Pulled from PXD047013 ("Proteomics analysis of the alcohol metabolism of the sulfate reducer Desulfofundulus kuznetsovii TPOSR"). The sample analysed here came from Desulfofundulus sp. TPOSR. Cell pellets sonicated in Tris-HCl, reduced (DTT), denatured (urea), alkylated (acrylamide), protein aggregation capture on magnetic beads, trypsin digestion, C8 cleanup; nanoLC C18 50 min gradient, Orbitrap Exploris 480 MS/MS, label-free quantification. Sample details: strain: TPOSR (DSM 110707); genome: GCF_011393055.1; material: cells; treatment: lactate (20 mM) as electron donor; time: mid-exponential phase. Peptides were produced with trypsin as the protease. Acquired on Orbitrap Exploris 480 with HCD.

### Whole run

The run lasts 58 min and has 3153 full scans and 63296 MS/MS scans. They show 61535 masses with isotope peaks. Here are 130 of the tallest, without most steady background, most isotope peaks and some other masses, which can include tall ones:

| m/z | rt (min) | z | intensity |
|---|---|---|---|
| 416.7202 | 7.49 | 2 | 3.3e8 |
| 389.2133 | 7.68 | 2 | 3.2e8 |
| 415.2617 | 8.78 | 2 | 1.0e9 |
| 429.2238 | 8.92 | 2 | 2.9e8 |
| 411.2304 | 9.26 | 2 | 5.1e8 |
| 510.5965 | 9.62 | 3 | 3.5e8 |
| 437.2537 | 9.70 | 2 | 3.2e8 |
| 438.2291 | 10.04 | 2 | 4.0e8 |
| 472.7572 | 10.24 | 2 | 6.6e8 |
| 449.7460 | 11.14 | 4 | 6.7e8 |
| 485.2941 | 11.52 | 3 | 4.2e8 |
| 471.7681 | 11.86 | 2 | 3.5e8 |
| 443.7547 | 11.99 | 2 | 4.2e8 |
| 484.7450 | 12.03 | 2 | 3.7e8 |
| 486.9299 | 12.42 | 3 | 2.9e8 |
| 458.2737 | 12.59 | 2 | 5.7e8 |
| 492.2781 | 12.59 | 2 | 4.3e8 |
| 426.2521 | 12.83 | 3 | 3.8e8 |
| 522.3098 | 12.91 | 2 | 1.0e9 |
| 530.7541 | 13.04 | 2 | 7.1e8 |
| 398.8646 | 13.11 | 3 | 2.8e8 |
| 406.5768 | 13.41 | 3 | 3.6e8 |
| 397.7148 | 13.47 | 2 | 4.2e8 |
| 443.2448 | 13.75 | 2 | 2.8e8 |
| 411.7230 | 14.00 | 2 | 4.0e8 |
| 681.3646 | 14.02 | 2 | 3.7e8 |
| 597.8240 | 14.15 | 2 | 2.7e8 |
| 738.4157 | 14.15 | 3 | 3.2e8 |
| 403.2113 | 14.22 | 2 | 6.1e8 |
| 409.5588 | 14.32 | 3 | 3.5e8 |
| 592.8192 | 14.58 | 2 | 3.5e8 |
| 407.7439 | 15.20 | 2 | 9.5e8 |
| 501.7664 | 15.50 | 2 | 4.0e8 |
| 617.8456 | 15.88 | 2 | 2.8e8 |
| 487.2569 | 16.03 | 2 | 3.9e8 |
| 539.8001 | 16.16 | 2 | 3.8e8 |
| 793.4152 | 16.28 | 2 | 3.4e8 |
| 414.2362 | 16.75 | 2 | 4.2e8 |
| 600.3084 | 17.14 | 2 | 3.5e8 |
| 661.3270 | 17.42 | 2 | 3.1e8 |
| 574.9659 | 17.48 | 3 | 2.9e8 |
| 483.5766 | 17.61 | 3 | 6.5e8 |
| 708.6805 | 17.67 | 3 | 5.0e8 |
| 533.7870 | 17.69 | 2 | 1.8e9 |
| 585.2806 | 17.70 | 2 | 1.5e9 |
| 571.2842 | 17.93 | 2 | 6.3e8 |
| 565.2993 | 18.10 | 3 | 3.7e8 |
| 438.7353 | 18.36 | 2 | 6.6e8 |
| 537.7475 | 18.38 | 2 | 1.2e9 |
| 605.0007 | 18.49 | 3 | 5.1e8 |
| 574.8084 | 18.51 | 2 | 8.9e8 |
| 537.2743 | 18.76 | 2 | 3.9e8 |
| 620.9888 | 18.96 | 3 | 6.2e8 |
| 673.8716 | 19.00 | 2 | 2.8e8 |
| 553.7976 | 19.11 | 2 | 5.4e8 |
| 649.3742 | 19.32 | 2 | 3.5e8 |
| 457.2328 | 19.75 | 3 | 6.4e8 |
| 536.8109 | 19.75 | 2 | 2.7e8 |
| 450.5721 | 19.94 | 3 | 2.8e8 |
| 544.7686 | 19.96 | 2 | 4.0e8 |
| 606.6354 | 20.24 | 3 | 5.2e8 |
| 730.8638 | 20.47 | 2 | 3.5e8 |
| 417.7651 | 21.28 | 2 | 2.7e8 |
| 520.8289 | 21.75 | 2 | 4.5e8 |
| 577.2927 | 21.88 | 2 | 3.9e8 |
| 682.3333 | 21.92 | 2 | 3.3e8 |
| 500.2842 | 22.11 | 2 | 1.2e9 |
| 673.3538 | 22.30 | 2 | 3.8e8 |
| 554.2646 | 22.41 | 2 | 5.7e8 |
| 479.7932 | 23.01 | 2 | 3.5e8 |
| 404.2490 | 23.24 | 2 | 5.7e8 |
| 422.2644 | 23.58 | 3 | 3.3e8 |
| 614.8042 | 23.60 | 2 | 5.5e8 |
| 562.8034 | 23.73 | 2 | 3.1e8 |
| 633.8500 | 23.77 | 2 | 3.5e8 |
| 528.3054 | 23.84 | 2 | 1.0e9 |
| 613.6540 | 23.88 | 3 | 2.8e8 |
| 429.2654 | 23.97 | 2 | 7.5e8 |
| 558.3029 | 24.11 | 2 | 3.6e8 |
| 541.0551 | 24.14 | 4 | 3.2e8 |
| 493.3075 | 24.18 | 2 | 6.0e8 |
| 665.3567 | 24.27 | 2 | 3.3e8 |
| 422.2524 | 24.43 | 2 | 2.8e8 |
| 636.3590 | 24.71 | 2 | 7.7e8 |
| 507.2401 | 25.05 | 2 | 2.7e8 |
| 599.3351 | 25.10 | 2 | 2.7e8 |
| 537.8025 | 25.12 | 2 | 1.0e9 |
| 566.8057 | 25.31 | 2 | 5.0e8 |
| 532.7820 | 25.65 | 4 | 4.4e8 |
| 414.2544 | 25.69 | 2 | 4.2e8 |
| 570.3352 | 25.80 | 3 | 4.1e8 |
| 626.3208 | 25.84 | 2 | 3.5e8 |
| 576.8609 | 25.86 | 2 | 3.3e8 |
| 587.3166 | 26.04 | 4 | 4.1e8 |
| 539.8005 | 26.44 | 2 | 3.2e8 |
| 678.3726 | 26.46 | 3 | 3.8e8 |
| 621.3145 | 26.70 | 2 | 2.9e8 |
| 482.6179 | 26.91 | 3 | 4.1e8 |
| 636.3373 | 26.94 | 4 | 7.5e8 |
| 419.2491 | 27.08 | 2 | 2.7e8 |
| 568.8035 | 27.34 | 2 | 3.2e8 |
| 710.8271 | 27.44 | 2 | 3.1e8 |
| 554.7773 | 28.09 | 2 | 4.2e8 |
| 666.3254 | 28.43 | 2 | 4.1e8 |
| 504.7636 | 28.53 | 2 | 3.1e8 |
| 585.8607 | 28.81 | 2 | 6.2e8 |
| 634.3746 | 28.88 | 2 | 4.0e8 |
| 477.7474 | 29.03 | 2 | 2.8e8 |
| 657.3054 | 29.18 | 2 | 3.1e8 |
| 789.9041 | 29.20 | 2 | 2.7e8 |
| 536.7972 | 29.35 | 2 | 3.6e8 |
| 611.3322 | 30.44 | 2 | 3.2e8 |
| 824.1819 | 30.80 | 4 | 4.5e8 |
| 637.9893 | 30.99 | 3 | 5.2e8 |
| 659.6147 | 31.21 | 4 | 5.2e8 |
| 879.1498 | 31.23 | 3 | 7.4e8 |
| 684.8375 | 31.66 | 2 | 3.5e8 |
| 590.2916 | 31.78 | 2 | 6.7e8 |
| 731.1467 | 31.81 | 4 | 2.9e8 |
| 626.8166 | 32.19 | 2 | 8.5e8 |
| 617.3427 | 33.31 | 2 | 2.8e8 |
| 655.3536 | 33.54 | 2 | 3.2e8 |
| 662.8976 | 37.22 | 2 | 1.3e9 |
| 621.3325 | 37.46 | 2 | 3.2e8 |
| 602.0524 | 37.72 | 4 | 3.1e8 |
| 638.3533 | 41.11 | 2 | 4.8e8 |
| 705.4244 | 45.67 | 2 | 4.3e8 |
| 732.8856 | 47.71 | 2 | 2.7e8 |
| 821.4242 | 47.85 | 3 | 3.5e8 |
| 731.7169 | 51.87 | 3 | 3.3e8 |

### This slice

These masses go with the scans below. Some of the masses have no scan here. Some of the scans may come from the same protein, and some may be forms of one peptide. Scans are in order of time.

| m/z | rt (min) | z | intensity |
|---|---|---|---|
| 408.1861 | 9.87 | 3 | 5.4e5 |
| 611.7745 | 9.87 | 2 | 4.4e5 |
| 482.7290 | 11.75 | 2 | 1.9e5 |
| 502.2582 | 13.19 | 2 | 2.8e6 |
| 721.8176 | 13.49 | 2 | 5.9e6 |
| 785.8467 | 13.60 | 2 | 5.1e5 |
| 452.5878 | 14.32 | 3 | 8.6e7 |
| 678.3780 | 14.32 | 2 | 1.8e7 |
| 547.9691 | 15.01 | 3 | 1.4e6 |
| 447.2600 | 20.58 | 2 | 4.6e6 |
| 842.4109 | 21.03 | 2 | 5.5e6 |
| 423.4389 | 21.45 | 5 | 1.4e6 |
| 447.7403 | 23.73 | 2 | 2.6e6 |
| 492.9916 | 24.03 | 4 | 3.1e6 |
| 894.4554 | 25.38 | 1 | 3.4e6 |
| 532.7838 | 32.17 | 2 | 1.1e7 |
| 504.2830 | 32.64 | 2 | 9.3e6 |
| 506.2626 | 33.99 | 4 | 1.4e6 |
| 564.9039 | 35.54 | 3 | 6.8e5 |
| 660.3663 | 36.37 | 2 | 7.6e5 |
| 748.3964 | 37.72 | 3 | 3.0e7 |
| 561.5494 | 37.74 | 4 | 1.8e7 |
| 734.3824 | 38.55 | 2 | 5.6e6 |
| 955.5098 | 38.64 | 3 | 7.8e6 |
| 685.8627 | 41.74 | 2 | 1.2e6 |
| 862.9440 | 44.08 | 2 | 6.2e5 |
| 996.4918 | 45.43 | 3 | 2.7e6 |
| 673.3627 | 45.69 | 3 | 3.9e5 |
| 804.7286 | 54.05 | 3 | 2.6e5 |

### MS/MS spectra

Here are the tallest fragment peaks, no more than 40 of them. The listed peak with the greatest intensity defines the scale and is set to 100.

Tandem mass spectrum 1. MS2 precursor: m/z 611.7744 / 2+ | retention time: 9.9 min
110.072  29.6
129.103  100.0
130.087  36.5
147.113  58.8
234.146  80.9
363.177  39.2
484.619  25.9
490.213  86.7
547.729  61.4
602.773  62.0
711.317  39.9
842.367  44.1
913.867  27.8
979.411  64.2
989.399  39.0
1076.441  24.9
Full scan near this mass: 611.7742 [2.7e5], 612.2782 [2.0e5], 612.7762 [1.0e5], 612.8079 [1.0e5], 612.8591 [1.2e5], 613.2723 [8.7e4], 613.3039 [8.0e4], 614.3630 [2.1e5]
Possible sequences:
#1 KDHMQMSMSK (near certain)
From: Heterodisulfide reductase subunit A (SAMN02745219_00967, A0A1M6DM15, Desulfofundulus thermosubterraneus)
Interpreted peaks:
129.103 → y1-18
490.213 → y8^2
234.146 → y2
979.411 → y8
602.773 → prec-18^2
547.729 → y9^2
147.113 → y1
842.367 → y7
711.317 → y6
363.177 → b3-18
989.399 → b8
130.087 → y1-17
110.072 → Imm-H
1076.441 → b9

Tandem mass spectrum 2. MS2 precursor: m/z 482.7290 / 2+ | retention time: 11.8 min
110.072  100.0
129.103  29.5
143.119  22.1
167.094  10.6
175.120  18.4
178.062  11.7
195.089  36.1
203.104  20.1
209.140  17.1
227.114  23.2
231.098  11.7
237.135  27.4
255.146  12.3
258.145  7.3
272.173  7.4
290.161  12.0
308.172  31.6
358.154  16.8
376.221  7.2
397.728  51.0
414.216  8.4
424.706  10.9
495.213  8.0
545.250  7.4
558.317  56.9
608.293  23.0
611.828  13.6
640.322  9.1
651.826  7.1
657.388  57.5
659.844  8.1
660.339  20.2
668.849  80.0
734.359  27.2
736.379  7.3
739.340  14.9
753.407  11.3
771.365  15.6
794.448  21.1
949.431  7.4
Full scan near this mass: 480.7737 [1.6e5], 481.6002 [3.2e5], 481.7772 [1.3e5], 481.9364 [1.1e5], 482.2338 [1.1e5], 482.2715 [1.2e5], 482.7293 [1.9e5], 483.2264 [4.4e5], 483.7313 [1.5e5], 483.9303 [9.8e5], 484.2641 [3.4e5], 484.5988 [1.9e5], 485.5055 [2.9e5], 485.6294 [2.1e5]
Possible sequences:
#1 TESNFNPR (very likely)
From: Soluble lytic murein transglycosylase (SAMN02745219_01423, A0A1M6FAM6, Desulfofundulus thermosubterraneus)
Interpreted peaks:
734.359 → y6
203.104 → a2
175.120 → y1
255.146 → y2-17
231.098 → b2
272.173 → y2

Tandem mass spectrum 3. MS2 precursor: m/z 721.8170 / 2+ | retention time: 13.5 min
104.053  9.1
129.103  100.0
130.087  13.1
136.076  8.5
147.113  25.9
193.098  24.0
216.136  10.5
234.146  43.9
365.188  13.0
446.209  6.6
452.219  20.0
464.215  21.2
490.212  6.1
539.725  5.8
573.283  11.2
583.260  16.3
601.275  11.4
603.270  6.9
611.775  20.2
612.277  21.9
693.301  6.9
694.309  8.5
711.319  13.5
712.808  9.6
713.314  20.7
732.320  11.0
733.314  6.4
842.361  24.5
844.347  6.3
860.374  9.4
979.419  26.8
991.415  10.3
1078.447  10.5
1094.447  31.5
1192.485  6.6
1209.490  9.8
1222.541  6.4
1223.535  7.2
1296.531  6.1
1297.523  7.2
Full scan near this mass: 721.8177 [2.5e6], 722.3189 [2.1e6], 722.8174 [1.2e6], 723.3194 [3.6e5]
Against scan 1, the neutral mass is about 220.09 Da heavier. The peaks in common include that scan's y1, y2, y6, y7, y8 and y8^2. Moved by the same mass: scan 1's b8 to 1209.490 (b10 here), b9 to 1296.531 (b11 here).
Possible sequences:
#1 GYKDHMQMSMSK (near certain)
From: Heterodisulfide reductase subunit A (SAMN02745219_00967, A0A1M6DM15, Desulfofundulus thermosubterraneus)
Interpreted peaks:
129.103 → y1-18
234.146 → y2
1094.447 → y9
979.419 → y8
147.113 → y1
842.361 → y7
193.098 → a2
612.277 → y10^2 isotope
464.215 → b4
611.775 → y10^2
452.219 → y4
583.260 → y5
711.319 → y6
130.087 → y1-17
365.188 → y3
601.275 → b5
573.283 → a5
732.320 → b6
1078.447 → b9
216.136 → y2-18
991.415 → b8
1209.490 → b10
712.808 → prec-18^2
860.374 → b7
104.053 → Imm-M
136.076 → Imm-Y
1223.535 → y10 isotope
693.301 → y11^2
446.209 → b4-18
1222.541 → y10
1296.531 → b11
490.212 → y8^2
539.725 → b9^2

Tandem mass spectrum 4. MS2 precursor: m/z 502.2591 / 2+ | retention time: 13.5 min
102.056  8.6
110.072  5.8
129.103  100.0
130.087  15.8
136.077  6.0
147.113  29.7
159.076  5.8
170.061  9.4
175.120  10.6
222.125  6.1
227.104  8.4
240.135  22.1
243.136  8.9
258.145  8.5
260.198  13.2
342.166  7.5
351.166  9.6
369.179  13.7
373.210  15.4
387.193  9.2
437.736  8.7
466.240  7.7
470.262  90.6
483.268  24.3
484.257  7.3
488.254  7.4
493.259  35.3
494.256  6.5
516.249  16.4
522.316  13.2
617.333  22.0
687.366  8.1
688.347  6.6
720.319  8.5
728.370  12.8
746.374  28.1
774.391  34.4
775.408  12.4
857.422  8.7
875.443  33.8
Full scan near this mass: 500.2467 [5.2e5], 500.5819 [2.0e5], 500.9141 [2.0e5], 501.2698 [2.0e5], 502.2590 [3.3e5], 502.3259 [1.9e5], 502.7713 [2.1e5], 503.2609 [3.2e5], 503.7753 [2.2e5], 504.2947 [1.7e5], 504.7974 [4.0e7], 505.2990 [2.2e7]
Possible sequences:
#1 EKEFPPEK (near certain)
From: Heterodisulfide reductase subunit A (SAMN02745219_00967, A0A1M6DM15, Desulfofundulus thermosubterraneus)
Interpreted peaks:
129.103 → y1-18
470.262 → y4
493.259 → prec-18^2
147.113 → y1
746.374 → y6
240.135 → b2-18
617.333 → y5
516.249 → b4-18
130.087 → y1-17
373.210 → y3
369.179 → b3-18
728.370 → b6
387.193 → b3
437.736 → y7^2
102.056 → a1
258.145 → b2
227.104 → internal-PE

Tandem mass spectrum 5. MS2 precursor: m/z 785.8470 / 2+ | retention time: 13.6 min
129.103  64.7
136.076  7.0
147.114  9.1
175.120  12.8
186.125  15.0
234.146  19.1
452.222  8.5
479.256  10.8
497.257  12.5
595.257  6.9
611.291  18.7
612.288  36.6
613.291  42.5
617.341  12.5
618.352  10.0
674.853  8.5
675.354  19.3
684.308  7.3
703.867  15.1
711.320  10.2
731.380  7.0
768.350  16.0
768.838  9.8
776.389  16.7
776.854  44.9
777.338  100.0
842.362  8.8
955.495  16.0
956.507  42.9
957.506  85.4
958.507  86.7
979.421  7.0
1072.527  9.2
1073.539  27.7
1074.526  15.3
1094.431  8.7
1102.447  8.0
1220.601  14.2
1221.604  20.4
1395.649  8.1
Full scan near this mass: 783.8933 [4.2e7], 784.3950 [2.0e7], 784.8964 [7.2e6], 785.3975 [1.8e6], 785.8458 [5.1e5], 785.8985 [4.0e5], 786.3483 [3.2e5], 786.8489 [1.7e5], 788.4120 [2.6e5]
Relative to scan 3, this peptide measures about 128.06 Da heavier. Shared peaks include scan 3's y1, y2, y4, y6, y7 and y8.
Possible sequences:
#1 QGYKDHMQMSMSK (near certain)
From: Heterodisulfide reductase subunit A (SAMN02745219_00967, A0A1M6DM15, Desulfofundulus thermosubterraneus)
Interpreted peaks:
777.338 → prec-17^2
129.103 → y1-18
234.146 → y2
711.320 → y6
147.114 → y1
842.362 → y7
452.222 → y4
1102.447 → b9-17
684.308 → y11-18^2
979.421 → y8
136.076 → Imm-Y

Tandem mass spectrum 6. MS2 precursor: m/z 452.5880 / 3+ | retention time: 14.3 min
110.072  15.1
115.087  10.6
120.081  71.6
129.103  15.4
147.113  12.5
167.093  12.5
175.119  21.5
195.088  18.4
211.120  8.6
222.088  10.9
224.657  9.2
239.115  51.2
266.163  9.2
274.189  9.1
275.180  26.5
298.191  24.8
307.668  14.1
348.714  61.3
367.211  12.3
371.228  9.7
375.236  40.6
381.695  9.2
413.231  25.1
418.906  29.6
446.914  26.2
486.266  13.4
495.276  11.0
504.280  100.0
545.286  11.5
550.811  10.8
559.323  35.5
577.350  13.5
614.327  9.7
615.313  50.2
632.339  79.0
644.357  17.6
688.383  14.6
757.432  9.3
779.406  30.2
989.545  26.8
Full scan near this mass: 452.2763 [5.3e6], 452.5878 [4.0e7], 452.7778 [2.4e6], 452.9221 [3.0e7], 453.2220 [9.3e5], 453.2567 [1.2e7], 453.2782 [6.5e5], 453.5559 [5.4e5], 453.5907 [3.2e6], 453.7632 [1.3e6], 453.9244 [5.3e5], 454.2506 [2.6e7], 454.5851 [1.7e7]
Possible sequences:
#1 THKPLFQETVR (near certain)
From: Heterodisulfide reductase subunit A (SAMN02745219_00967, A0A1M6DM15, Desulfofundulus thermosubterraneus)
Interpreted peaks:
504.280 → y4
632.339 → y5
120.081 → Imm-F
239.115 → b2
615.313 → y5-17
375.236 → y3
559.323 → y9^2
779.406 → y6
418.906 → y10^3
989.545 → y8
446.914 → prec-17^3
175.119 → y1
110.072 → Imm-H
307.668 → y5-18^2
577.350 → b5
486.266 → y4-18
367.211 → b3
495.276 → y8^2
550.811 → y9-17^2
614.327 → y5-18
266.163 → internal-HK
381.695 → y6-17^2
274.189 → y2
211.120 → a2

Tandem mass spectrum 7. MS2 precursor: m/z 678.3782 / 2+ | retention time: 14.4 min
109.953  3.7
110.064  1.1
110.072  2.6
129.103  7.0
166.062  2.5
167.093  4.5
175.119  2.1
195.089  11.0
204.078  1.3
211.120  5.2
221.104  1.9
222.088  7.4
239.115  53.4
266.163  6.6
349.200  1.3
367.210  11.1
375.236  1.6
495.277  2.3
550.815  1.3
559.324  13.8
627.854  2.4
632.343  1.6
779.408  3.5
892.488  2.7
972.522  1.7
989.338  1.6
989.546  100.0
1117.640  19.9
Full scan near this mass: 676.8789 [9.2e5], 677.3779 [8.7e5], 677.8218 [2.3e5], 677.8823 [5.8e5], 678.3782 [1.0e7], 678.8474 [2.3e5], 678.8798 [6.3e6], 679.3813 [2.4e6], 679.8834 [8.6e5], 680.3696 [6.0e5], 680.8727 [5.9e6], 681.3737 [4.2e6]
Same neutral mass as scan 6, in a different charge state and at about the same time. The peaks in common include that scan's b3, y1, y3, y5, y6, y8, y8^2 and y9^2.
Possible sequences:
#1 THKPLFQETVR (near certain)
From: Heterodisulfide reductase subunit A (SAMN02745219_00967, A0A1M6DM15, Desulfofundulus thermosubterraneus)
Interpreted peaks:
989.546 → y8
239.115 → b2
1117.640 → y9
559.324 → y9^2
367.210 → b3
266.163 → internal-HK
211.120 → a2
779.408 → y6
892.488 → y7
110.072 → Imm-H
627.854 → y10^2
495.277 → y8^2
175.119 → y1
221.104 → b2-18
972.522 → y8-17
632.343 → y5
375.236 → y3
349.200 → b3-18
550.815 → y9-17^2

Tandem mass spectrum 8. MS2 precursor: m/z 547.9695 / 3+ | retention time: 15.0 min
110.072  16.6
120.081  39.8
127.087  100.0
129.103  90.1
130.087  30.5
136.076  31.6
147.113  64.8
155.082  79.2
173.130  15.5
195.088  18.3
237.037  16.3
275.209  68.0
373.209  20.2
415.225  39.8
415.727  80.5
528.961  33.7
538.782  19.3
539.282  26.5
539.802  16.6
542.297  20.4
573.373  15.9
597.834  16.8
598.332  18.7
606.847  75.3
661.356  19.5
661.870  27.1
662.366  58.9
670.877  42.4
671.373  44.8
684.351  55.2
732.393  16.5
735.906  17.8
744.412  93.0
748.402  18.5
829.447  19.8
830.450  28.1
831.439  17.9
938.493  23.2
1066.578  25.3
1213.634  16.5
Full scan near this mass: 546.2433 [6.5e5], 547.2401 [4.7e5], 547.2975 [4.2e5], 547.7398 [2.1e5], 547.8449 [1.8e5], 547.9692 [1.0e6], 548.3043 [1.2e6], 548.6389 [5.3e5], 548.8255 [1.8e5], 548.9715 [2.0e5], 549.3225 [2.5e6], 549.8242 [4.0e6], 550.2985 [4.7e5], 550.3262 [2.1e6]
Possible sequences:
#1 GPFQGHLVRPYDKK (very likely)
From: Heterodisulfide reductase subunit A (SAMN02745219_00967, A0A1M6DM15, Desulfofundulus thermosubterraneus)
Interpreted peaks:
127.087 → a2
744.412 → y12^2
129.103 → y1-18
155.082 → b2
606.847 → y10^2
275.209 → y2
147.113 → y1
662.366 → y11-17^2
684.351 → b12^2
671.373 → y11^2 isotope
670.877 → y11^2
120.081 → Imm-F
528.961 → y13^3
136.076 → Imm-Y
130.087 → y1-17
661.870 → y11-18^2
542.297 → prec-17^3
373.209 → y3-17
598.332 → y10-17^2
748.402 → b13^2
195.088 → internal-GH
735.906 → y12-17^2
110.072 → Imm-H

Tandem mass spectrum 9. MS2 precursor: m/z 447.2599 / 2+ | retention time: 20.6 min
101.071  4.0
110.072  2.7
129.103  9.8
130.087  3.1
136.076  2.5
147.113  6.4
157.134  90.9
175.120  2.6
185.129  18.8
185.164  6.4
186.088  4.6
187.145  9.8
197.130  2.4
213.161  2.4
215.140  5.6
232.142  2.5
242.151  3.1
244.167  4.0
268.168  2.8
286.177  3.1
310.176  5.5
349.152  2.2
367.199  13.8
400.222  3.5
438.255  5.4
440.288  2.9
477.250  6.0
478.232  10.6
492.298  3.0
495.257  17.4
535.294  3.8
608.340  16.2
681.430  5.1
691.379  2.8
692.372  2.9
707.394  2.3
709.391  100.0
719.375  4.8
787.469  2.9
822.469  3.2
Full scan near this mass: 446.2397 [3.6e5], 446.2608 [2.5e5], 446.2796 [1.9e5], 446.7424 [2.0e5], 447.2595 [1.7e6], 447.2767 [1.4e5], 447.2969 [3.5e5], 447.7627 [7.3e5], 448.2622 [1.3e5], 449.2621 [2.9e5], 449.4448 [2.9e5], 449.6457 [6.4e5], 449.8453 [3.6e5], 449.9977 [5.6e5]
Possible sequences:
#1 AITLQGYK (near certain)
From: Heterodisulfide reductase subunit A (SAMN02745219_00967, A0A1M6DM15, Desulfofundulus thermosubterraneus)
Interpreted peaks:
709.391 → y6
157.134 → a2
185.129 → b2
495.257 → y4
608.340 → y5
367.199 → y3
478.232 → y4-17
187.145 → internal-IT-28
129.103 → y1-18
147.113 → y1
477.250 → y4-18
215.140 → internal-IT
310.176 → y2
438.255 → prec-18^2
186.088 → internal-QG
101.071 → Imm-Q
400.222 → internal-TLQG
822.469 → y7
242.151 → internal-LQ
286.177 → b3
130.087 → y1-17
268.168 → b3-18
691.379 → y6-18
136.076 → Imm-Y
197.130 → internal-IT-18
349.152 → internal-QGY

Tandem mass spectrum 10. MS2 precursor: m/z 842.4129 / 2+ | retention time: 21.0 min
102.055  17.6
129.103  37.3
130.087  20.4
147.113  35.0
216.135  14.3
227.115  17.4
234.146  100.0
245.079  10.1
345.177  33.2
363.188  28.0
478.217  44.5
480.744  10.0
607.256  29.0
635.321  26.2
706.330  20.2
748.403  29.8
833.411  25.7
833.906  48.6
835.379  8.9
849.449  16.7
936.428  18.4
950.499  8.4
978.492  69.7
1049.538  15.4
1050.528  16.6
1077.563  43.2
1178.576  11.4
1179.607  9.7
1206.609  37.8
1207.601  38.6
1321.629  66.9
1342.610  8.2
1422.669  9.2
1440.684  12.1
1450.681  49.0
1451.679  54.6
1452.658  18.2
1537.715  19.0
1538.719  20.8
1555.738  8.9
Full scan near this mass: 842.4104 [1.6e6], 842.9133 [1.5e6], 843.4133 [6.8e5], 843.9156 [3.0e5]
Possible sequences:
#1 SRIYEISEVEDESK (near certain)
From: Heterodisulfide reductase subunit A (SAMN02745219_00967, A0A1M6DM15, Desulfofundulus thermosubterraneus)
Interpreted peaks:
234.146 → y2
978.492 → b8
1321.629 → b11
1451.679 → b12 isotope
1450.681 → b12
833.906 → prec-17^2
478.217 → y4
1077.563 → b9
1206.609 → b10
129.103 → y1-18
147.113 → y1
345.177 → y3-18
607.256 → y5
363.188 → y3
833.411 → prec-18^2
1538.719 → b13 isotope
130.087 → y1-17
706.330 → y6
1537.715 → b13
102.055 → Imm-E
227.115 → b2-17
849.449 → b7
216.135 → y2-18
1440.684 → y12
245.079 → internal-ED
480.744 → b8-18^2
1422.669 → y12-18
835.379 → y7
950.499 → a8

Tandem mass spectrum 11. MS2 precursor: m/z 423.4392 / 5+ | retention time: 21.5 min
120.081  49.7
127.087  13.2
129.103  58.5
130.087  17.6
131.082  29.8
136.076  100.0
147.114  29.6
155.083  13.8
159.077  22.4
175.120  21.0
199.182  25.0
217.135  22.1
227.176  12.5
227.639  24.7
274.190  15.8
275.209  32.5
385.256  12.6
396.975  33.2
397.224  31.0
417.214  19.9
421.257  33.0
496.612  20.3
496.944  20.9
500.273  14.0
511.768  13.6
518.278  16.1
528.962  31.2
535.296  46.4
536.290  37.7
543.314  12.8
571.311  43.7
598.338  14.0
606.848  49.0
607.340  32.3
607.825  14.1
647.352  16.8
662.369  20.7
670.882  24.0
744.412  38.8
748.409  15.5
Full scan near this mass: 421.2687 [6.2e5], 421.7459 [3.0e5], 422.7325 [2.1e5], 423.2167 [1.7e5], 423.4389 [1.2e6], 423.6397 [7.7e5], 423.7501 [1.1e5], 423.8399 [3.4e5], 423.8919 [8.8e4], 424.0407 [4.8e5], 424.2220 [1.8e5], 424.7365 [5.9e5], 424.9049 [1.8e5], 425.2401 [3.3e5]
Relative to scan 8, the neutral mass is about 471.27 Da heavier. Shared peaks include that scan's y1, y2, y10^2, y11^2, y12^2 and y13^3.
Possible sequences:
#1 ILSASGPFQGHLVRPYDKK (very likely)
From: Heterodisulfide reductase subunit A (SAMN02745219_00967, A0A1M6DM15, Desulfofundulus thermosubterraneus)
Interpreted peaks:
136.076 → Imm-Y
129.103 → y1-18
120.081 → Imm-F
606.848 → y10^2
535.296 → y4-18
744.412 → y12^2
275.209 → y2
528.962 → y13^3
131.082 → internal-SA-28
147.114 → y1
199.182 → a2
670.882 → y11^2
159.077 → internal-SA
496.944 → y12^3 isotope
662.369 → y11-17^2
496.612 → y12^3
130.087 → y1-17
598.338 → y10-17^2
155.083 → internal-GP
127.087 → internal-GP-28
227.176 → b2

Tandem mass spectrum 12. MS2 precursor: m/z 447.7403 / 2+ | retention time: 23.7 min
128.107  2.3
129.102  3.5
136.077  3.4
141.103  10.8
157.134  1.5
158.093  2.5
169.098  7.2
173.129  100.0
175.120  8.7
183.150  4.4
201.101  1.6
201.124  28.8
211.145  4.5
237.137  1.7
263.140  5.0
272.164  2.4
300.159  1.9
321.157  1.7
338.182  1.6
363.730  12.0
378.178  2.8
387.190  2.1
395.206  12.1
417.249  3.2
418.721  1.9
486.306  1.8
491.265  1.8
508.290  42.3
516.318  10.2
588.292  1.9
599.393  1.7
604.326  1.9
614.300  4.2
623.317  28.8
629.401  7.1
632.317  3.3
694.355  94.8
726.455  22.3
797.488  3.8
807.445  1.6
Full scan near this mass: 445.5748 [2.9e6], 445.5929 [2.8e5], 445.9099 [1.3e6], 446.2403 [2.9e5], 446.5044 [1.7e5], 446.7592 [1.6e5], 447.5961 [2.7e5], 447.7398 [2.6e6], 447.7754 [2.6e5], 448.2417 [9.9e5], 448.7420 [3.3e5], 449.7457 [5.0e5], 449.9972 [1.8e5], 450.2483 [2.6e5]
Possible sequences:
#1 SLADLGYR (near certain)
From: Heterodisulfide reductase subunit A (SAMN02745219_00967, A0A1M6DM15, Desulfofundulus thermosubterraneus)
Interpreted peaks:
173.129 → a2
694.355 → y6
508.290 → y4
201.124 → b2
623.317 → y5
395.206 → y3
175.120 → y1
136.077 → Imm-Y
378.178 → y3-17
158.093 → y1-17
272.164 → b3
387.190 → b4
300.159 → internal-LAD
491.265 → y4-17
321.157 → y2-17
807.445 → y7
338.182 → y2

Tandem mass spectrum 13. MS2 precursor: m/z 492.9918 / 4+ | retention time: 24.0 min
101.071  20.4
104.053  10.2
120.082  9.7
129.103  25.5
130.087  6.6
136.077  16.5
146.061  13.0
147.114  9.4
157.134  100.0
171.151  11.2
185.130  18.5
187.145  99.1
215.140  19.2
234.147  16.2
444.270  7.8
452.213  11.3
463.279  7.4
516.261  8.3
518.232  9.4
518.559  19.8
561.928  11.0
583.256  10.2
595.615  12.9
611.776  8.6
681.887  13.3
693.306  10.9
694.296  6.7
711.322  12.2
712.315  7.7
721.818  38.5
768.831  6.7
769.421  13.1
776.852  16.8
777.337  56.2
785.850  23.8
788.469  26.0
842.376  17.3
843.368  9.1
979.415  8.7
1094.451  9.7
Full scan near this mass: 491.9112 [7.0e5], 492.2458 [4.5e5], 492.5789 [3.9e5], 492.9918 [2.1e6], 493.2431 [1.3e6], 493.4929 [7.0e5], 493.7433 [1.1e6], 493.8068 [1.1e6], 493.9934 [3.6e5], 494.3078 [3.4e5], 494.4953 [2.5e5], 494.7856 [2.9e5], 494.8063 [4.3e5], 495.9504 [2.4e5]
Against scan 5, this peptide measures about 398.26 Da heavier. Recurring here: that scan's y1, y2, y4, y6 and y8.
Possible sequences:
#1 AITLQGYKDHMQMSMSK (near certain)
From: Heterodisulfide reductase subunit A (SAMN02745219_00967, A0A1M6DM15, Desulfofundulus thermosubterraneus)
Interpreted peaks:
157.134 → a2
187.145 → internal-IT-28
777.337 → y13-17^2
721.818 → y12^2
129.103 → y1-18
785.850 → y13^2
101.071 → Imm-Q
215.140 → internal-IT
185.130 → b2
842.376 → y14^2
776.852 → y13-18^2
136.077 → Imm-Y
234.147 → y2
595.615 → y15^3
711.322 → y6
452.213 → y4
561.928 → y14^3
693.306 → y11^2
583.256 → y5
104.053 → Imm-M
1094.451 → y9
147.114 → y1
979.415 → y8
611.776 → y10^2
694.296 → y6-17
130.087 → y1-17

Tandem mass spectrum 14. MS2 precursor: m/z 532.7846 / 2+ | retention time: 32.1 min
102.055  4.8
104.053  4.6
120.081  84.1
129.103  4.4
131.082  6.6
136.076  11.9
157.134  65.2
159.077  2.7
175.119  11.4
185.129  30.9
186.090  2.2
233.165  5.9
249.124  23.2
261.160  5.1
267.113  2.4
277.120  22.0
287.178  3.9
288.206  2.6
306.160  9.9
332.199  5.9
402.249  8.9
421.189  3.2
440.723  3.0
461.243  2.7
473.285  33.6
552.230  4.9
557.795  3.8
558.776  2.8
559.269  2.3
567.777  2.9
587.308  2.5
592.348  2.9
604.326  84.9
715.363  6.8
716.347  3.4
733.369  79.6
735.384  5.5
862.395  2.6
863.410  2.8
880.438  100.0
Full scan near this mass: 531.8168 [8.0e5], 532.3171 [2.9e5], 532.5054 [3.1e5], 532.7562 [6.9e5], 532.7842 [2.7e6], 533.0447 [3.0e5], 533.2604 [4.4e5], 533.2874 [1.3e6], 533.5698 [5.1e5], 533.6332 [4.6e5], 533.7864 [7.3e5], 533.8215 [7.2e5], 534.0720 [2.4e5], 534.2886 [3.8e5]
Possible sequences:
#1 ALFEMANIR (near certain)
From: Heterodisulfide reductase subunit A (SAMN02745219_00967, A0A1M6DM15, Desulfofundulus thermosubterraneus)
Interpreted peaks:
880.438 → y7
604.326 → y5
120.081 → Imm-F
733.369 → y6
157.134 → a2
473.285 → y4
185.129 → b2
249.124 → internal-FE-28
277.120 → internal-FE
175.119 → y1
402.249 → y3
715.363 → y6-18
332.199 → b3
233.165 → internal-LF-28
261.160 → internal-LF
102.055 → Imm-E
104.053 → Imm-M
716.347 → y6-17
440.723 → y7^2
863.410 → y7-17
461.243 → b4
288.206 → y2
186.090 → internal-AN

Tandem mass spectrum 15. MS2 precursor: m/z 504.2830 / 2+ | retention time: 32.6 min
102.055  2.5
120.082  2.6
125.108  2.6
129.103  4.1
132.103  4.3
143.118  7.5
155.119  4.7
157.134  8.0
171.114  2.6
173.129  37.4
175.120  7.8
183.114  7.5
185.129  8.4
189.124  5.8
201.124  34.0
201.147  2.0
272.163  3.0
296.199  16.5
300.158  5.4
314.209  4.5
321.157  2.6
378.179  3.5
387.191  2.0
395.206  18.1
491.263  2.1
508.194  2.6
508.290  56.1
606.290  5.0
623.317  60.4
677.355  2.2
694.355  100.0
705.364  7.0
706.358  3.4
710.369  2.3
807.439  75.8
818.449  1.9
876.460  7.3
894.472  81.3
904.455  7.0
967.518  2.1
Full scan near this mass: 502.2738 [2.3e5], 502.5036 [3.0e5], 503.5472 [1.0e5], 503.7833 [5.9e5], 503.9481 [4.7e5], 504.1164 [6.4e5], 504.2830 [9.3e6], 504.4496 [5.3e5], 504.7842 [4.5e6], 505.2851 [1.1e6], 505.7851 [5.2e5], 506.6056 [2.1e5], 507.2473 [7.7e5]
Compared with scan 12, the neutral mass is about 113.09 Da heavier. Shared peaks include that scan's y1, y3, y4, y5, y6 and y7. Shifted by that mass: that scan's b2 to 314.209 (b3 here).
Possible sequences:
#1 LSLADLGYR (near certain)
From: Heterodisulfide reductase subunit A (SAMN02745219_00967, A0A1M6DM15, Desulfofundulus thermosubterraneus)
Interpreted peaks:
694.355 → y6
894.472 → y8
807.439 → y7
623.317 → y5
508.290 → y4
173.129 → a2
201.124 → b2
395.206 → y3
296.199 → b3-18
185.129 → internal-LA
157.134 → internal-LA-28
175.120 → y1
143.118 → internal-LG-28
183.114 → b2-18
876.460 → y8-18
300.158 → internal-LAD
606.290 → y5-17
314.209 → b3
378.179 → y3-17
272.163 → internal-SLA
171.114 → internal-LG
321.157 → y2-17
491.263 → y4-17
387.191 → internal-SLAD

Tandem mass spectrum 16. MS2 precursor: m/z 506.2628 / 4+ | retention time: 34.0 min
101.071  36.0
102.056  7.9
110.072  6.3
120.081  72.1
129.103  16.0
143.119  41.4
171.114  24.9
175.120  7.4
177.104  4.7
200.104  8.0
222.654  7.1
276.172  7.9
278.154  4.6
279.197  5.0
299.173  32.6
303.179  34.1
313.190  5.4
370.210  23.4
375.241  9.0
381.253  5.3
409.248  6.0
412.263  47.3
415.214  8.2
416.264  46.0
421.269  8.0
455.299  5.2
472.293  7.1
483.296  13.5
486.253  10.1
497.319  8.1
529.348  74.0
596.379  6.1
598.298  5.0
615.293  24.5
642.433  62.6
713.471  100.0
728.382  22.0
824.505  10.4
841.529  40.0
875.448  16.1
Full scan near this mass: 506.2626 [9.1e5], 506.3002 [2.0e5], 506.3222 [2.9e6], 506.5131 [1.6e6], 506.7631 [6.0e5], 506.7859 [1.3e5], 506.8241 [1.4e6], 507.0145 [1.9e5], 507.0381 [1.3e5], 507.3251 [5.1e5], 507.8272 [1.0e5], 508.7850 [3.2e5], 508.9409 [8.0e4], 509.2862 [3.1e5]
Possible sequences:
#1 FKVPLNEDGFFLEAHMK (near certain)
From: Heterodisulfide reductase subunit A (SAMN02745219_00967, A0A1M6DM15, Desulfofundulus thermosubterraneus)
Interpreted peaks:
120.081 → Imm-F
615.293 → y5
728.382 → y6
875.448 → y7
129.103 → y1-18
486.253 → y4
375.241 → b3
415.214 → y3
102.056 → Imm-E
276.172 → b2
472.293 → b4
110.072 → Imm-H
278.154 → y2

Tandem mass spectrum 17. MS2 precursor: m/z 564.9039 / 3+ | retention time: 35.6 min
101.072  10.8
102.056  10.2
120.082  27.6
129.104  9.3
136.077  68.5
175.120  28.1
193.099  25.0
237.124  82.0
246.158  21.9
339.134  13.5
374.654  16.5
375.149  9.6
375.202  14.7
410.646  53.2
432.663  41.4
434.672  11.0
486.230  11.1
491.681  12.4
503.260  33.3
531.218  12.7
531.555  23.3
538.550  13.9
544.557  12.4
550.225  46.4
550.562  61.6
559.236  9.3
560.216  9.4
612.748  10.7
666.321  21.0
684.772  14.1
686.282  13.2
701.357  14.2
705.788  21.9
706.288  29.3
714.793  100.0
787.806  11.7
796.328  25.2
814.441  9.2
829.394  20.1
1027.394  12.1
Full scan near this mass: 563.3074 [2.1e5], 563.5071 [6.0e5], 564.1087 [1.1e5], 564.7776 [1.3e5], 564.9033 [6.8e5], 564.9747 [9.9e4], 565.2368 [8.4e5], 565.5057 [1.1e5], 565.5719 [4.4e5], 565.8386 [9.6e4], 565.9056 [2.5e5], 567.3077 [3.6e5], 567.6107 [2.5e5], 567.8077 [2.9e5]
Possible sequences:
#1 TYGFLEDYYQEAR, carrying a calcium ion in place of two protons (+37.947 Da) at an undetermined site (very likely)
From: Heterodisulfide reductase subunit A (SAMN02745219_00967, A0A1M6DM15, Desulfofundulus thermosubterraneus)
Interpreted peaks:
714.793 → y11^2
237.124 → a2
136.077 → Imm-Y
503.260 → y4
706.288 → y11-17^2
175.120 → y1
120.082 → Imm-F
796.328 → y12^2
531.555 → y12^3 isotope
705.788 → y11-18^2
246.158 → y2
666.321 → y5
829.394 → y6
375.202 → y3
686.282 → y10^2
531.218 → y12^3
491.681 → y7^2
787.806 → y12-17^2
486.230 → y4-17
101.072 → Imm-Q
612.748 → y9^2
102.056 → Imm-E
559.236 → prec-17^3

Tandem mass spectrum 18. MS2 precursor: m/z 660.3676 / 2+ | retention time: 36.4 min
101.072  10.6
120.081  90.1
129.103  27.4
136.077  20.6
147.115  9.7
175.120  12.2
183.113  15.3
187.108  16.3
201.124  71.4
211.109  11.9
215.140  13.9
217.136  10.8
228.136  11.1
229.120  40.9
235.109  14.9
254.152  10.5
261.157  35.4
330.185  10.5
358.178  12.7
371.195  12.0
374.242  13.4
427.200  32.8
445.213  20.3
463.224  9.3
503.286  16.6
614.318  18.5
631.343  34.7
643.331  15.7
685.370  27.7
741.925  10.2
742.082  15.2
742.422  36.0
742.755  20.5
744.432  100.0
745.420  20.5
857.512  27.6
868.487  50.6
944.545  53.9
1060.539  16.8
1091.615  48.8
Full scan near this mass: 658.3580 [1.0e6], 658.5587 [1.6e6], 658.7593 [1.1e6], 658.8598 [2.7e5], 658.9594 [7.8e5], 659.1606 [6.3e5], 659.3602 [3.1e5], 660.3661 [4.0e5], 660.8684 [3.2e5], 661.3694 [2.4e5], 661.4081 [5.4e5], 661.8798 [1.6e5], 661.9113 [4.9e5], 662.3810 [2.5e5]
Possible sequences:
#1 EVFSIIQEINK (near certain)
From: Amino acid/amide ABC transporter ATP-binding protein 2, HAAT family (TC 3.A.1.4.-) (SAMN02745219_00108, A0A1M6ADK9, Desulfofundulus thermosubterraneus)
Interpreted peaks:
744.432 → y6
120.081 → Imm-F
201.124 → a2
944.545 → y8
1091.615 → y9
229.120 → b2
261.157 → y2
631.343 → y5
857.512 → y7
129.103 → y1-18
445.213 → b4-18
614.318 → y5-17
503.286 → y4
235.109 → internal-FS
374.242 → y3
358.178 → b3-18
371.195 → internal-IQE
211.109 → b2-18
228.136 → internal-IN
101.072 → Imm-Q
147.115 → y1
463.224 → b4

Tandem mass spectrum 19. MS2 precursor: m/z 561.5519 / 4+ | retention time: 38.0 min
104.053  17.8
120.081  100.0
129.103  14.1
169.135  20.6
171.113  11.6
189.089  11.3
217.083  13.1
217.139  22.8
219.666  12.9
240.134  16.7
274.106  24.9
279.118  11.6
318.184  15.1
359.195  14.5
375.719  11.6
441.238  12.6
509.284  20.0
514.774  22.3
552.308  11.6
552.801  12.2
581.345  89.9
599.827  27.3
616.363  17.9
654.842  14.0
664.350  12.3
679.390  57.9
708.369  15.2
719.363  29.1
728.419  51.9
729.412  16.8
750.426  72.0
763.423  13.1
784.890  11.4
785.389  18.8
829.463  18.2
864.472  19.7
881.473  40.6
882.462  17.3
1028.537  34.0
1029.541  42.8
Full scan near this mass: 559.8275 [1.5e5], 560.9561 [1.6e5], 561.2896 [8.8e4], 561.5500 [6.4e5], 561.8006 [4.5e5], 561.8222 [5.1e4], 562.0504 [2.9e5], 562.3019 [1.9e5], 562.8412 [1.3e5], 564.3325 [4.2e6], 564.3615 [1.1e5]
Possible sequences:
#1 LRPVDFTSEGIFMAGLAHGPK (near certain)
From: Heterodisulfide reductase subunit A (SAMN02745219_00967, A0A1M6DM15, Desulfofundulus thermosubterraneus)
Interpreted peaks:
120.081 → Imm-F
581.345 → b5
750.426 → y8
679.390 → y7
728.419 → b6
1029.541 → y10 isotope
881.473 → y9
1028.537 → y10
599.827 → y12^2
274.106 → internal-SEG
514.774 → y10^2
509.284 → y5
829.463 → b7
104.053 → Imm-M
318.184 → internal-GIF
129.103 → y1-18
217.083 → internal-SE
441.238 → y9^2
664.350 → y13^2
171.113 → internal-GI
279.118 → internal-FM
375.719 → y8^2
189.089 → internal-TS

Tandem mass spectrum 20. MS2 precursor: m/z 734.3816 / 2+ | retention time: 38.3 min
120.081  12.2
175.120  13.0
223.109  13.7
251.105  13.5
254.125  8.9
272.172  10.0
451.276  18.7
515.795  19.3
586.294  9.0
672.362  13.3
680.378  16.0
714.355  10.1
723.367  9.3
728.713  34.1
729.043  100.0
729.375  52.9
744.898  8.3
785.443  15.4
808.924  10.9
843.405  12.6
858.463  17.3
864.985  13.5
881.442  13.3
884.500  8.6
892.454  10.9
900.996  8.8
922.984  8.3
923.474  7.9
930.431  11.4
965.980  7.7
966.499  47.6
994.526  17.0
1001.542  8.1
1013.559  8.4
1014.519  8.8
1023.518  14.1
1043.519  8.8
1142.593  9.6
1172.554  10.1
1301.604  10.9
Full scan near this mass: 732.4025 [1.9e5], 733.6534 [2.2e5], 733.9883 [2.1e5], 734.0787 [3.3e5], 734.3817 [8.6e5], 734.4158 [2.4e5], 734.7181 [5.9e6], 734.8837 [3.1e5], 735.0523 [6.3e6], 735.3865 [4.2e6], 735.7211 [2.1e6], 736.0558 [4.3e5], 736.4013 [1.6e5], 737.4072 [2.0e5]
Possible sequences:
#1 YPNVLTSLEFER (very likely)
From: Heterodisulfide reductase subunit A (SAMN02745219_00967, A0A1M6DM15, Desulfofundulus thermosubterraneus)
Interpreted peaks:
994.526 → y8
881.442 → y7
175.120 → y1
120.081 → Imm-F
Further peaks fit a co-eluting peptide: NRSEVQESLEEVLNRFPR (3+), giving y2 272.172, b5 586.294, b6 714.355, b8 930.431, b9 1043.519, b10 1172.554, b11 1301.604

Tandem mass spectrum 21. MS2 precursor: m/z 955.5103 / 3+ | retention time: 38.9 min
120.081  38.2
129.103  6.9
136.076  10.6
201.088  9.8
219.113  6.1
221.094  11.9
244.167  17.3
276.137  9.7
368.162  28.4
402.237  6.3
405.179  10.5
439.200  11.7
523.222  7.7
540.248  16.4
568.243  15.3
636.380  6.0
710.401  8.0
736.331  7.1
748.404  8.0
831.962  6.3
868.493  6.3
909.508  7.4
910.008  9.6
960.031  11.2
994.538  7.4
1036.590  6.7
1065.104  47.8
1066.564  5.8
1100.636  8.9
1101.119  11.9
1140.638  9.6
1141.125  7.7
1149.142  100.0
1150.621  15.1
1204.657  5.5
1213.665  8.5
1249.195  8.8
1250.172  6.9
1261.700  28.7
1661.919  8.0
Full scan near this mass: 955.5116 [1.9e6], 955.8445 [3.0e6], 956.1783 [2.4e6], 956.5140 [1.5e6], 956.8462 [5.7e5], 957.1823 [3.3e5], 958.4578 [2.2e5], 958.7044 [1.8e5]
Possible sequences:
#1 YGFAEPAPLTGVGTNKPGIFVAGAFSAPK (very likely)
From: Heterodisulfide reductase subunit A (SAMN02745219_00967, A0A1M6DM15, Desulfofundulus thermosubterraneus)
Interpreted peaks:
1149.142 → y24^2
1065.104 → y22^2
120.081 → Imm-F
1261.700 → y13
368.162 → b3
244.167 → y2
540.248 → a5
568.243 → b5
221.094 → b2
439.200 → b4
960.031 → y20^2
136.076 → Imm-Y
405.179 → internal-GFAE
201.088 → internal-AE
276.137 → internal-GFA
910.008 → y19^2 isotope
1140.638 → y24-17^2
1249.195 → y26^2
1213.665 → y25^2
1661.919 → y17
748.404 → y8
909.508 → y19^2
994.538 → y10
736.331 → b7
129.103 → y1-18
402.237 → y4
219.113 → internal-FA
1204.657 → y25-18^2

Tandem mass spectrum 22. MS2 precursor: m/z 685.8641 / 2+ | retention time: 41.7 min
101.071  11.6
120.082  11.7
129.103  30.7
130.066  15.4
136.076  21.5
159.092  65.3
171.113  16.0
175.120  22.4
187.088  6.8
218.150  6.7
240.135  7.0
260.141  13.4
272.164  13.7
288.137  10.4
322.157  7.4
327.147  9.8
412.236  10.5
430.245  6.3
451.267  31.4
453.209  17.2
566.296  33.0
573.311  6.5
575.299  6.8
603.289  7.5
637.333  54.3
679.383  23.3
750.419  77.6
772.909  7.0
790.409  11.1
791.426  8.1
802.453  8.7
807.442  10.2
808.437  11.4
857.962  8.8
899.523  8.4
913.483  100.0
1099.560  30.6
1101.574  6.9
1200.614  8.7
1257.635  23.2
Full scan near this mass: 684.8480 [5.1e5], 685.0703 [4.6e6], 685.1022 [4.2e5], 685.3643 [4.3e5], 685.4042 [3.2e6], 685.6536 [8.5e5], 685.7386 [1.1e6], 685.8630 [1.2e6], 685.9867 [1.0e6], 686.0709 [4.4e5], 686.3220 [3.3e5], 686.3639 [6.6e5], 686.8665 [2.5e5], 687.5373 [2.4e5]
Possible sequences:
#1 LGTWYLADLYR (toss-up)
#2 IGTWYLADLYR (toss-up)
From: Soluble lytic murein transglycosylase (SAMN02745219_01423, A0A1M6FAM6, Desulfofundulus thermosubterraneus)
Interpreted peaks under the best match:
913.483 → y7
750.419 → y6
159.092 → Imm-W
637.333 → y5
566.296 → y4
451.267 → y3
1099.560 → y8
1257.635 → y10
175.120 → y1
136.076 → Imm-Y
171.113 → b2
272.164 → b3
260.141 → internal-TW-28
288.137 → internal-TW
1200.614 → y9
603.289 → b5-18

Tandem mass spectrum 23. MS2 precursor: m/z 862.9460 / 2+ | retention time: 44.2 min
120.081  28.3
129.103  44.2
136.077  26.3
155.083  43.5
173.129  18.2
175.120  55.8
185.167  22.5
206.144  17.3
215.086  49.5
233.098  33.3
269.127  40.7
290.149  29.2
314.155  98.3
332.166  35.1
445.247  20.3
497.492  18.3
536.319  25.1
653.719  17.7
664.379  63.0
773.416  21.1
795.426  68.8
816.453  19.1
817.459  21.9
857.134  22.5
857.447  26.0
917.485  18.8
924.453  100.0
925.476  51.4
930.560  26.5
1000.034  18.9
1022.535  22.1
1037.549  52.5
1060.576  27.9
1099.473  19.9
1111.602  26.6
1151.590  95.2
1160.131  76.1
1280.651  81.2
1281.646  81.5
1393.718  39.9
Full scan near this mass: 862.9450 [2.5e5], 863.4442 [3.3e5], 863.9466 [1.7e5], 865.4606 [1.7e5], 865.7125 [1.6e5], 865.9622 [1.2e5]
Possible sequences:
#1 MTVLENLEMGAYVVR (near certain)
From: Amino acid/amide ABC transporter ATP-binding protein 2, HAAT family (TC 3.A.1.4.-) (SAMN02745219_00108, A0A1M6ADK9, Desulfofundulus thermosubterraneus)
Interpreted peaks:
924.453 → y8
314.155 → b3-18
1151.590 → y10
1281.646 → y11 isotope
1280.651 → y11
795.426 → y7
664.379 → y6
175.120 → y1
1037.549 → y9
215.086 → b2-18
1393.718 → y12
332.166 → b3
233.098 → b2
136.077 → Imm-Y
536.319 → y4
445.247 → b4

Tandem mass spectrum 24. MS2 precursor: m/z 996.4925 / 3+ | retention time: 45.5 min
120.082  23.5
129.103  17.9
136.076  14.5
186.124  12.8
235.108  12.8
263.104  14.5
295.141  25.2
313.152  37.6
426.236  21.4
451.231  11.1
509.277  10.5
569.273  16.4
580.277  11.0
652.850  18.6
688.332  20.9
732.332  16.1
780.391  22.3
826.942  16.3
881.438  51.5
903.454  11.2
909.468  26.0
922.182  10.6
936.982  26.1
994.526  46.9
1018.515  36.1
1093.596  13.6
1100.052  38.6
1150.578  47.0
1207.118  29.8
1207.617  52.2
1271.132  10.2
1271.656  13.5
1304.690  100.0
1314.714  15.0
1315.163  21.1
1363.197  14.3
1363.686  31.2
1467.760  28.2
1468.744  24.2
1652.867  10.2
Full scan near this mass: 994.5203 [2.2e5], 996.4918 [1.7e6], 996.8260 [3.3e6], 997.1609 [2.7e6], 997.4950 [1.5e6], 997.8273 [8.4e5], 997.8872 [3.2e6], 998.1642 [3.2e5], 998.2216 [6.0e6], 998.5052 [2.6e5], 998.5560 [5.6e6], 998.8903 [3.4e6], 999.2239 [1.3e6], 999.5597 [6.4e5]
Possible sequences:
#1 FDPSQLTYYGYGKYPNVLTSLEFER (near certain)
From: Heterodisulfide reductase subunit A (SAMN02745219_00967, A0A1M6DM15, Desulfofundulus thermosubterraneus)
Interpreted peaks:
1304.690 → y11
1207.617 → y20^2 isotope
881.438 → y7
1150.578 → y19^2
994.526 → y8
1100.052 → y18^2
313.152 → internal-PSQ
1018.515 → y17^2
1207.118 → y20^2
1467.760 → y12
936.982 → y16^2
295.141 → internal-PSQ-18
120.082 → Imm-F
780.391 → y6
426.236 → internal-PSQL
688.332 → b6
652.850 → y11^2
826.942 → y14^2
136.076 → Imm-Y
263.104 → b2
1363.197 → y23^2
1093.596 → y9
235.108 → a2
186.124 → internal-GK
451.231 → y3
580.277 → y4
1271.132 → y21^2
1652.867 → y14

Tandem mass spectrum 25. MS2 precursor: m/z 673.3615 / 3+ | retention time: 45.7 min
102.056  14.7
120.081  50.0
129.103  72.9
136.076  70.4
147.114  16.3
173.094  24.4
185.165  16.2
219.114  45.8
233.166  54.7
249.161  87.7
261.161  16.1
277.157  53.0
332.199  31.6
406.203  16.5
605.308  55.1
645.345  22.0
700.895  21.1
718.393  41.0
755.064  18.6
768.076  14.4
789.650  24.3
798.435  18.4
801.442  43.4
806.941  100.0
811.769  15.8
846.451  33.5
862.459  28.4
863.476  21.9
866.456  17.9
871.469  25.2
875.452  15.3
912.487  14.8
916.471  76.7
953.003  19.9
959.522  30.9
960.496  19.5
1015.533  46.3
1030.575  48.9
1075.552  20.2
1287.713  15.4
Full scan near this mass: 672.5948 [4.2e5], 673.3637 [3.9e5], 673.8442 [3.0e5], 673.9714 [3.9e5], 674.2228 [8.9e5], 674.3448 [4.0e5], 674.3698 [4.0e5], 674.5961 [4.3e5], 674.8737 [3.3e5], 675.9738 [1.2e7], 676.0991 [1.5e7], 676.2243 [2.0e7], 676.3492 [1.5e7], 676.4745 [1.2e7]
Possible sequences: none found

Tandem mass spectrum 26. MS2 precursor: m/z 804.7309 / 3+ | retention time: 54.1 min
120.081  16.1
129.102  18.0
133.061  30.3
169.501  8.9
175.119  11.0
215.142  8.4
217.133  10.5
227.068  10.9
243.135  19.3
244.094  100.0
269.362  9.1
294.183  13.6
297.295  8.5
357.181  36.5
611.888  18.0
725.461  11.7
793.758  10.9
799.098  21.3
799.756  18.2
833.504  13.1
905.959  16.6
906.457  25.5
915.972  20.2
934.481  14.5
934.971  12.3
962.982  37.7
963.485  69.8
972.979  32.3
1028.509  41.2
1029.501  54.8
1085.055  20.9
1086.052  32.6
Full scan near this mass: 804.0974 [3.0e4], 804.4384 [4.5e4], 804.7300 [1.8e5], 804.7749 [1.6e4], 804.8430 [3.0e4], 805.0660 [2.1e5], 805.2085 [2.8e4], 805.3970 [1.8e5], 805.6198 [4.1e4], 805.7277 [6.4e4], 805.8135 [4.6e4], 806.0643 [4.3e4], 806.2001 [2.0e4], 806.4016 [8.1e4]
Possible sequences: unidentified

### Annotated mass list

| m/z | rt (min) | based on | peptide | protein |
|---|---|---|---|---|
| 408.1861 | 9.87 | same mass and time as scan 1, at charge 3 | KDHMQMSMSK | Heterodisulfide reductase subunit A (A0A1M6DM15) |
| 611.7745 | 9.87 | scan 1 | KDHMQMSMSK | Heterodisulfide reductase subunit A (A0A1M6DM15) |
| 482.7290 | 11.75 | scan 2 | TESNFNPR | Soluble lytic murein transglycosylase (A0A1M6FAM6) |
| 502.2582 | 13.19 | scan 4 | EKEFPPEK | Heterodisulfide reductase subunit A (A0A1M6DM15) |
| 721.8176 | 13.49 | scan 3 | GYKDHMQMSMSK | Heterodisulfide reductase subunit A (A0A1M6DM15) |
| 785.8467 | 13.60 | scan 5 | QGYKDHMQMSMSK | Heterodisulfide reductase subunit A (A0A1M6DM15) |
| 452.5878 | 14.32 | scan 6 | THKPLFQETVR | Heterodisulfide reductase subunit A (A0A1M6DM15) |
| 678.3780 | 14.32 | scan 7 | THKPLFQETVR | Heterodisulfide reductase subunit A (A0A1M6DM15) |
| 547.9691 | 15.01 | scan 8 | GPFQGHLVRPYDKK | Heterodisulfide reductase subunit A (A0A1M6DM15) |
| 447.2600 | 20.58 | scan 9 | AITLQGYK | Heterodisulfide reductase subunit A (A0A1M6DM15) |
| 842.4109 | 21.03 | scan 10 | SRIYEISEVEDESK | Heterodisulfide reductase subunit A (A0A1M6DM15) |
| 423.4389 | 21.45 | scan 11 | ILSASGPFQGHLVRPYDKK | Heterodisulfide reductase subunit A (A0A1M6DM15) |
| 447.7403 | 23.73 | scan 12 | SLADLGYR | Heterodisulfide reductase subunit A (A0A1M6DM15) |
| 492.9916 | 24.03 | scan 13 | AITLQGYKDHMQMSMSK | Heterodisulfide reductase subunit A (A0A1M6DM15) |
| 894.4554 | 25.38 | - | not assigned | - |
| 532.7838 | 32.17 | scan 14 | ALFEMANIR | Heterodisulfide reductase subunit A (A0A1M6DM15) |
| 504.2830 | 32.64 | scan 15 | LSLADLGYR | Heterodisulfide reductase subunit A (A0A1M6DM15) |
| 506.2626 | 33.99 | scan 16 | FKVPLNEDGFFLEAHMK | Heterodisulfide reductase subunit A (A0A1M6DM15) |
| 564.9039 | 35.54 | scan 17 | TYGFLEDYYQEAR plus a calcium ion in place of two protons (+37.947 Da), site not determined | Heterodisulfide reductase subunit A (A0A1M6DM15) |
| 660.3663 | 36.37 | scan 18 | EVFSIIQEINK | Amino acid/amide ABC transporter ATP-binding protein 2, HAAT family (TC 3.A.1.4.-) (A0A1M6ADK9) |
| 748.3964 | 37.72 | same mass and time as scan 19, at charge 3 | LRPVDFTSEGIFMAGLAHGPK | Heterodisulfide reductase subunit A (A0A1M6DM15) |
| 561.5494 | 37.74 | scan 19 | LRPVDFTSEGIFMAGLAHGPK | Heterodisulfide reductase subunit A (A0A1M6DM15) |
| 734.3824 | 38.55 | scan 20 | YPNVLTSLEFER | Heterodisulfide reductase subunit A (A0A1M6DM15) |
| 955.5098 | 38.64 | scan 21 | YGFAEPAPLTGVGTNKPGIFVAGAFSAPK | Heterodisulfide reductase subunit A (A0A1M6DM15) |
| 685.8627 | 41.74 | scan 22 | LGTWYLADLYR (I or L uncertain) | Soluble lytic murein transglycosylase (A0A1M6FAM6) |
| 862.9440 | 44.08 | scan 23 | MTVLENLEMGAYVVR | Amino acid/amide ABC transporter ATP-binding protein 2, HAAT family (TC 3.A.1.4.-) (A0A1M6ADK9) |
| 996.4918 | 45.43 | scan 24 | FDPSQLTYYGYGKYPNVLTSLEFER | Heterodisulfide reductase subunit A (A0A1M6DM15) |
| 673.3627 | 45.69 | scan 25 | not assigned | - |
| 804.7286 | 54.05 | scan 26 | not assigned | - |

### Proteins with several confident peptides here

- Scans 1, 3, 4, 5, 6, 7, 8, 9, 10, 11, 12, 13, 14, 15, 16, 17, 19, 20, 21 and 24: 19 peptides of Heterodisulfide reductase subunit A (SAMN02745219_00967, A0A1M6DM15, Desulfofundulus thermosubterraneus). These scans cover residues 186-229, 309-322, 369-397, 427-434, 512-522, 529-537, 597-605, 775-787, 850-887 and 969-985 of its 991 residues.
- Scans 2 and 22: 2 peptides of Soluble lytic murein transglycosylase (SAMN02745219_01423, A0A1M6FAM6, Desulfofundulus thermosubterraneus). These scans cover residues 64-71 and 115-125 of its 189 residues.
- Scans 18 and 23: 2 peptides of Amino acid/amide ABC transporter ATP-binding protein 2, HAAT family (TC 3.A.1.4.-) (SAMN02745219_00108, A0A1M6ADK9, Desulfofundulus thermosubterraneus). These scans cover residues 93-107 and 174-184 of its 236 residues.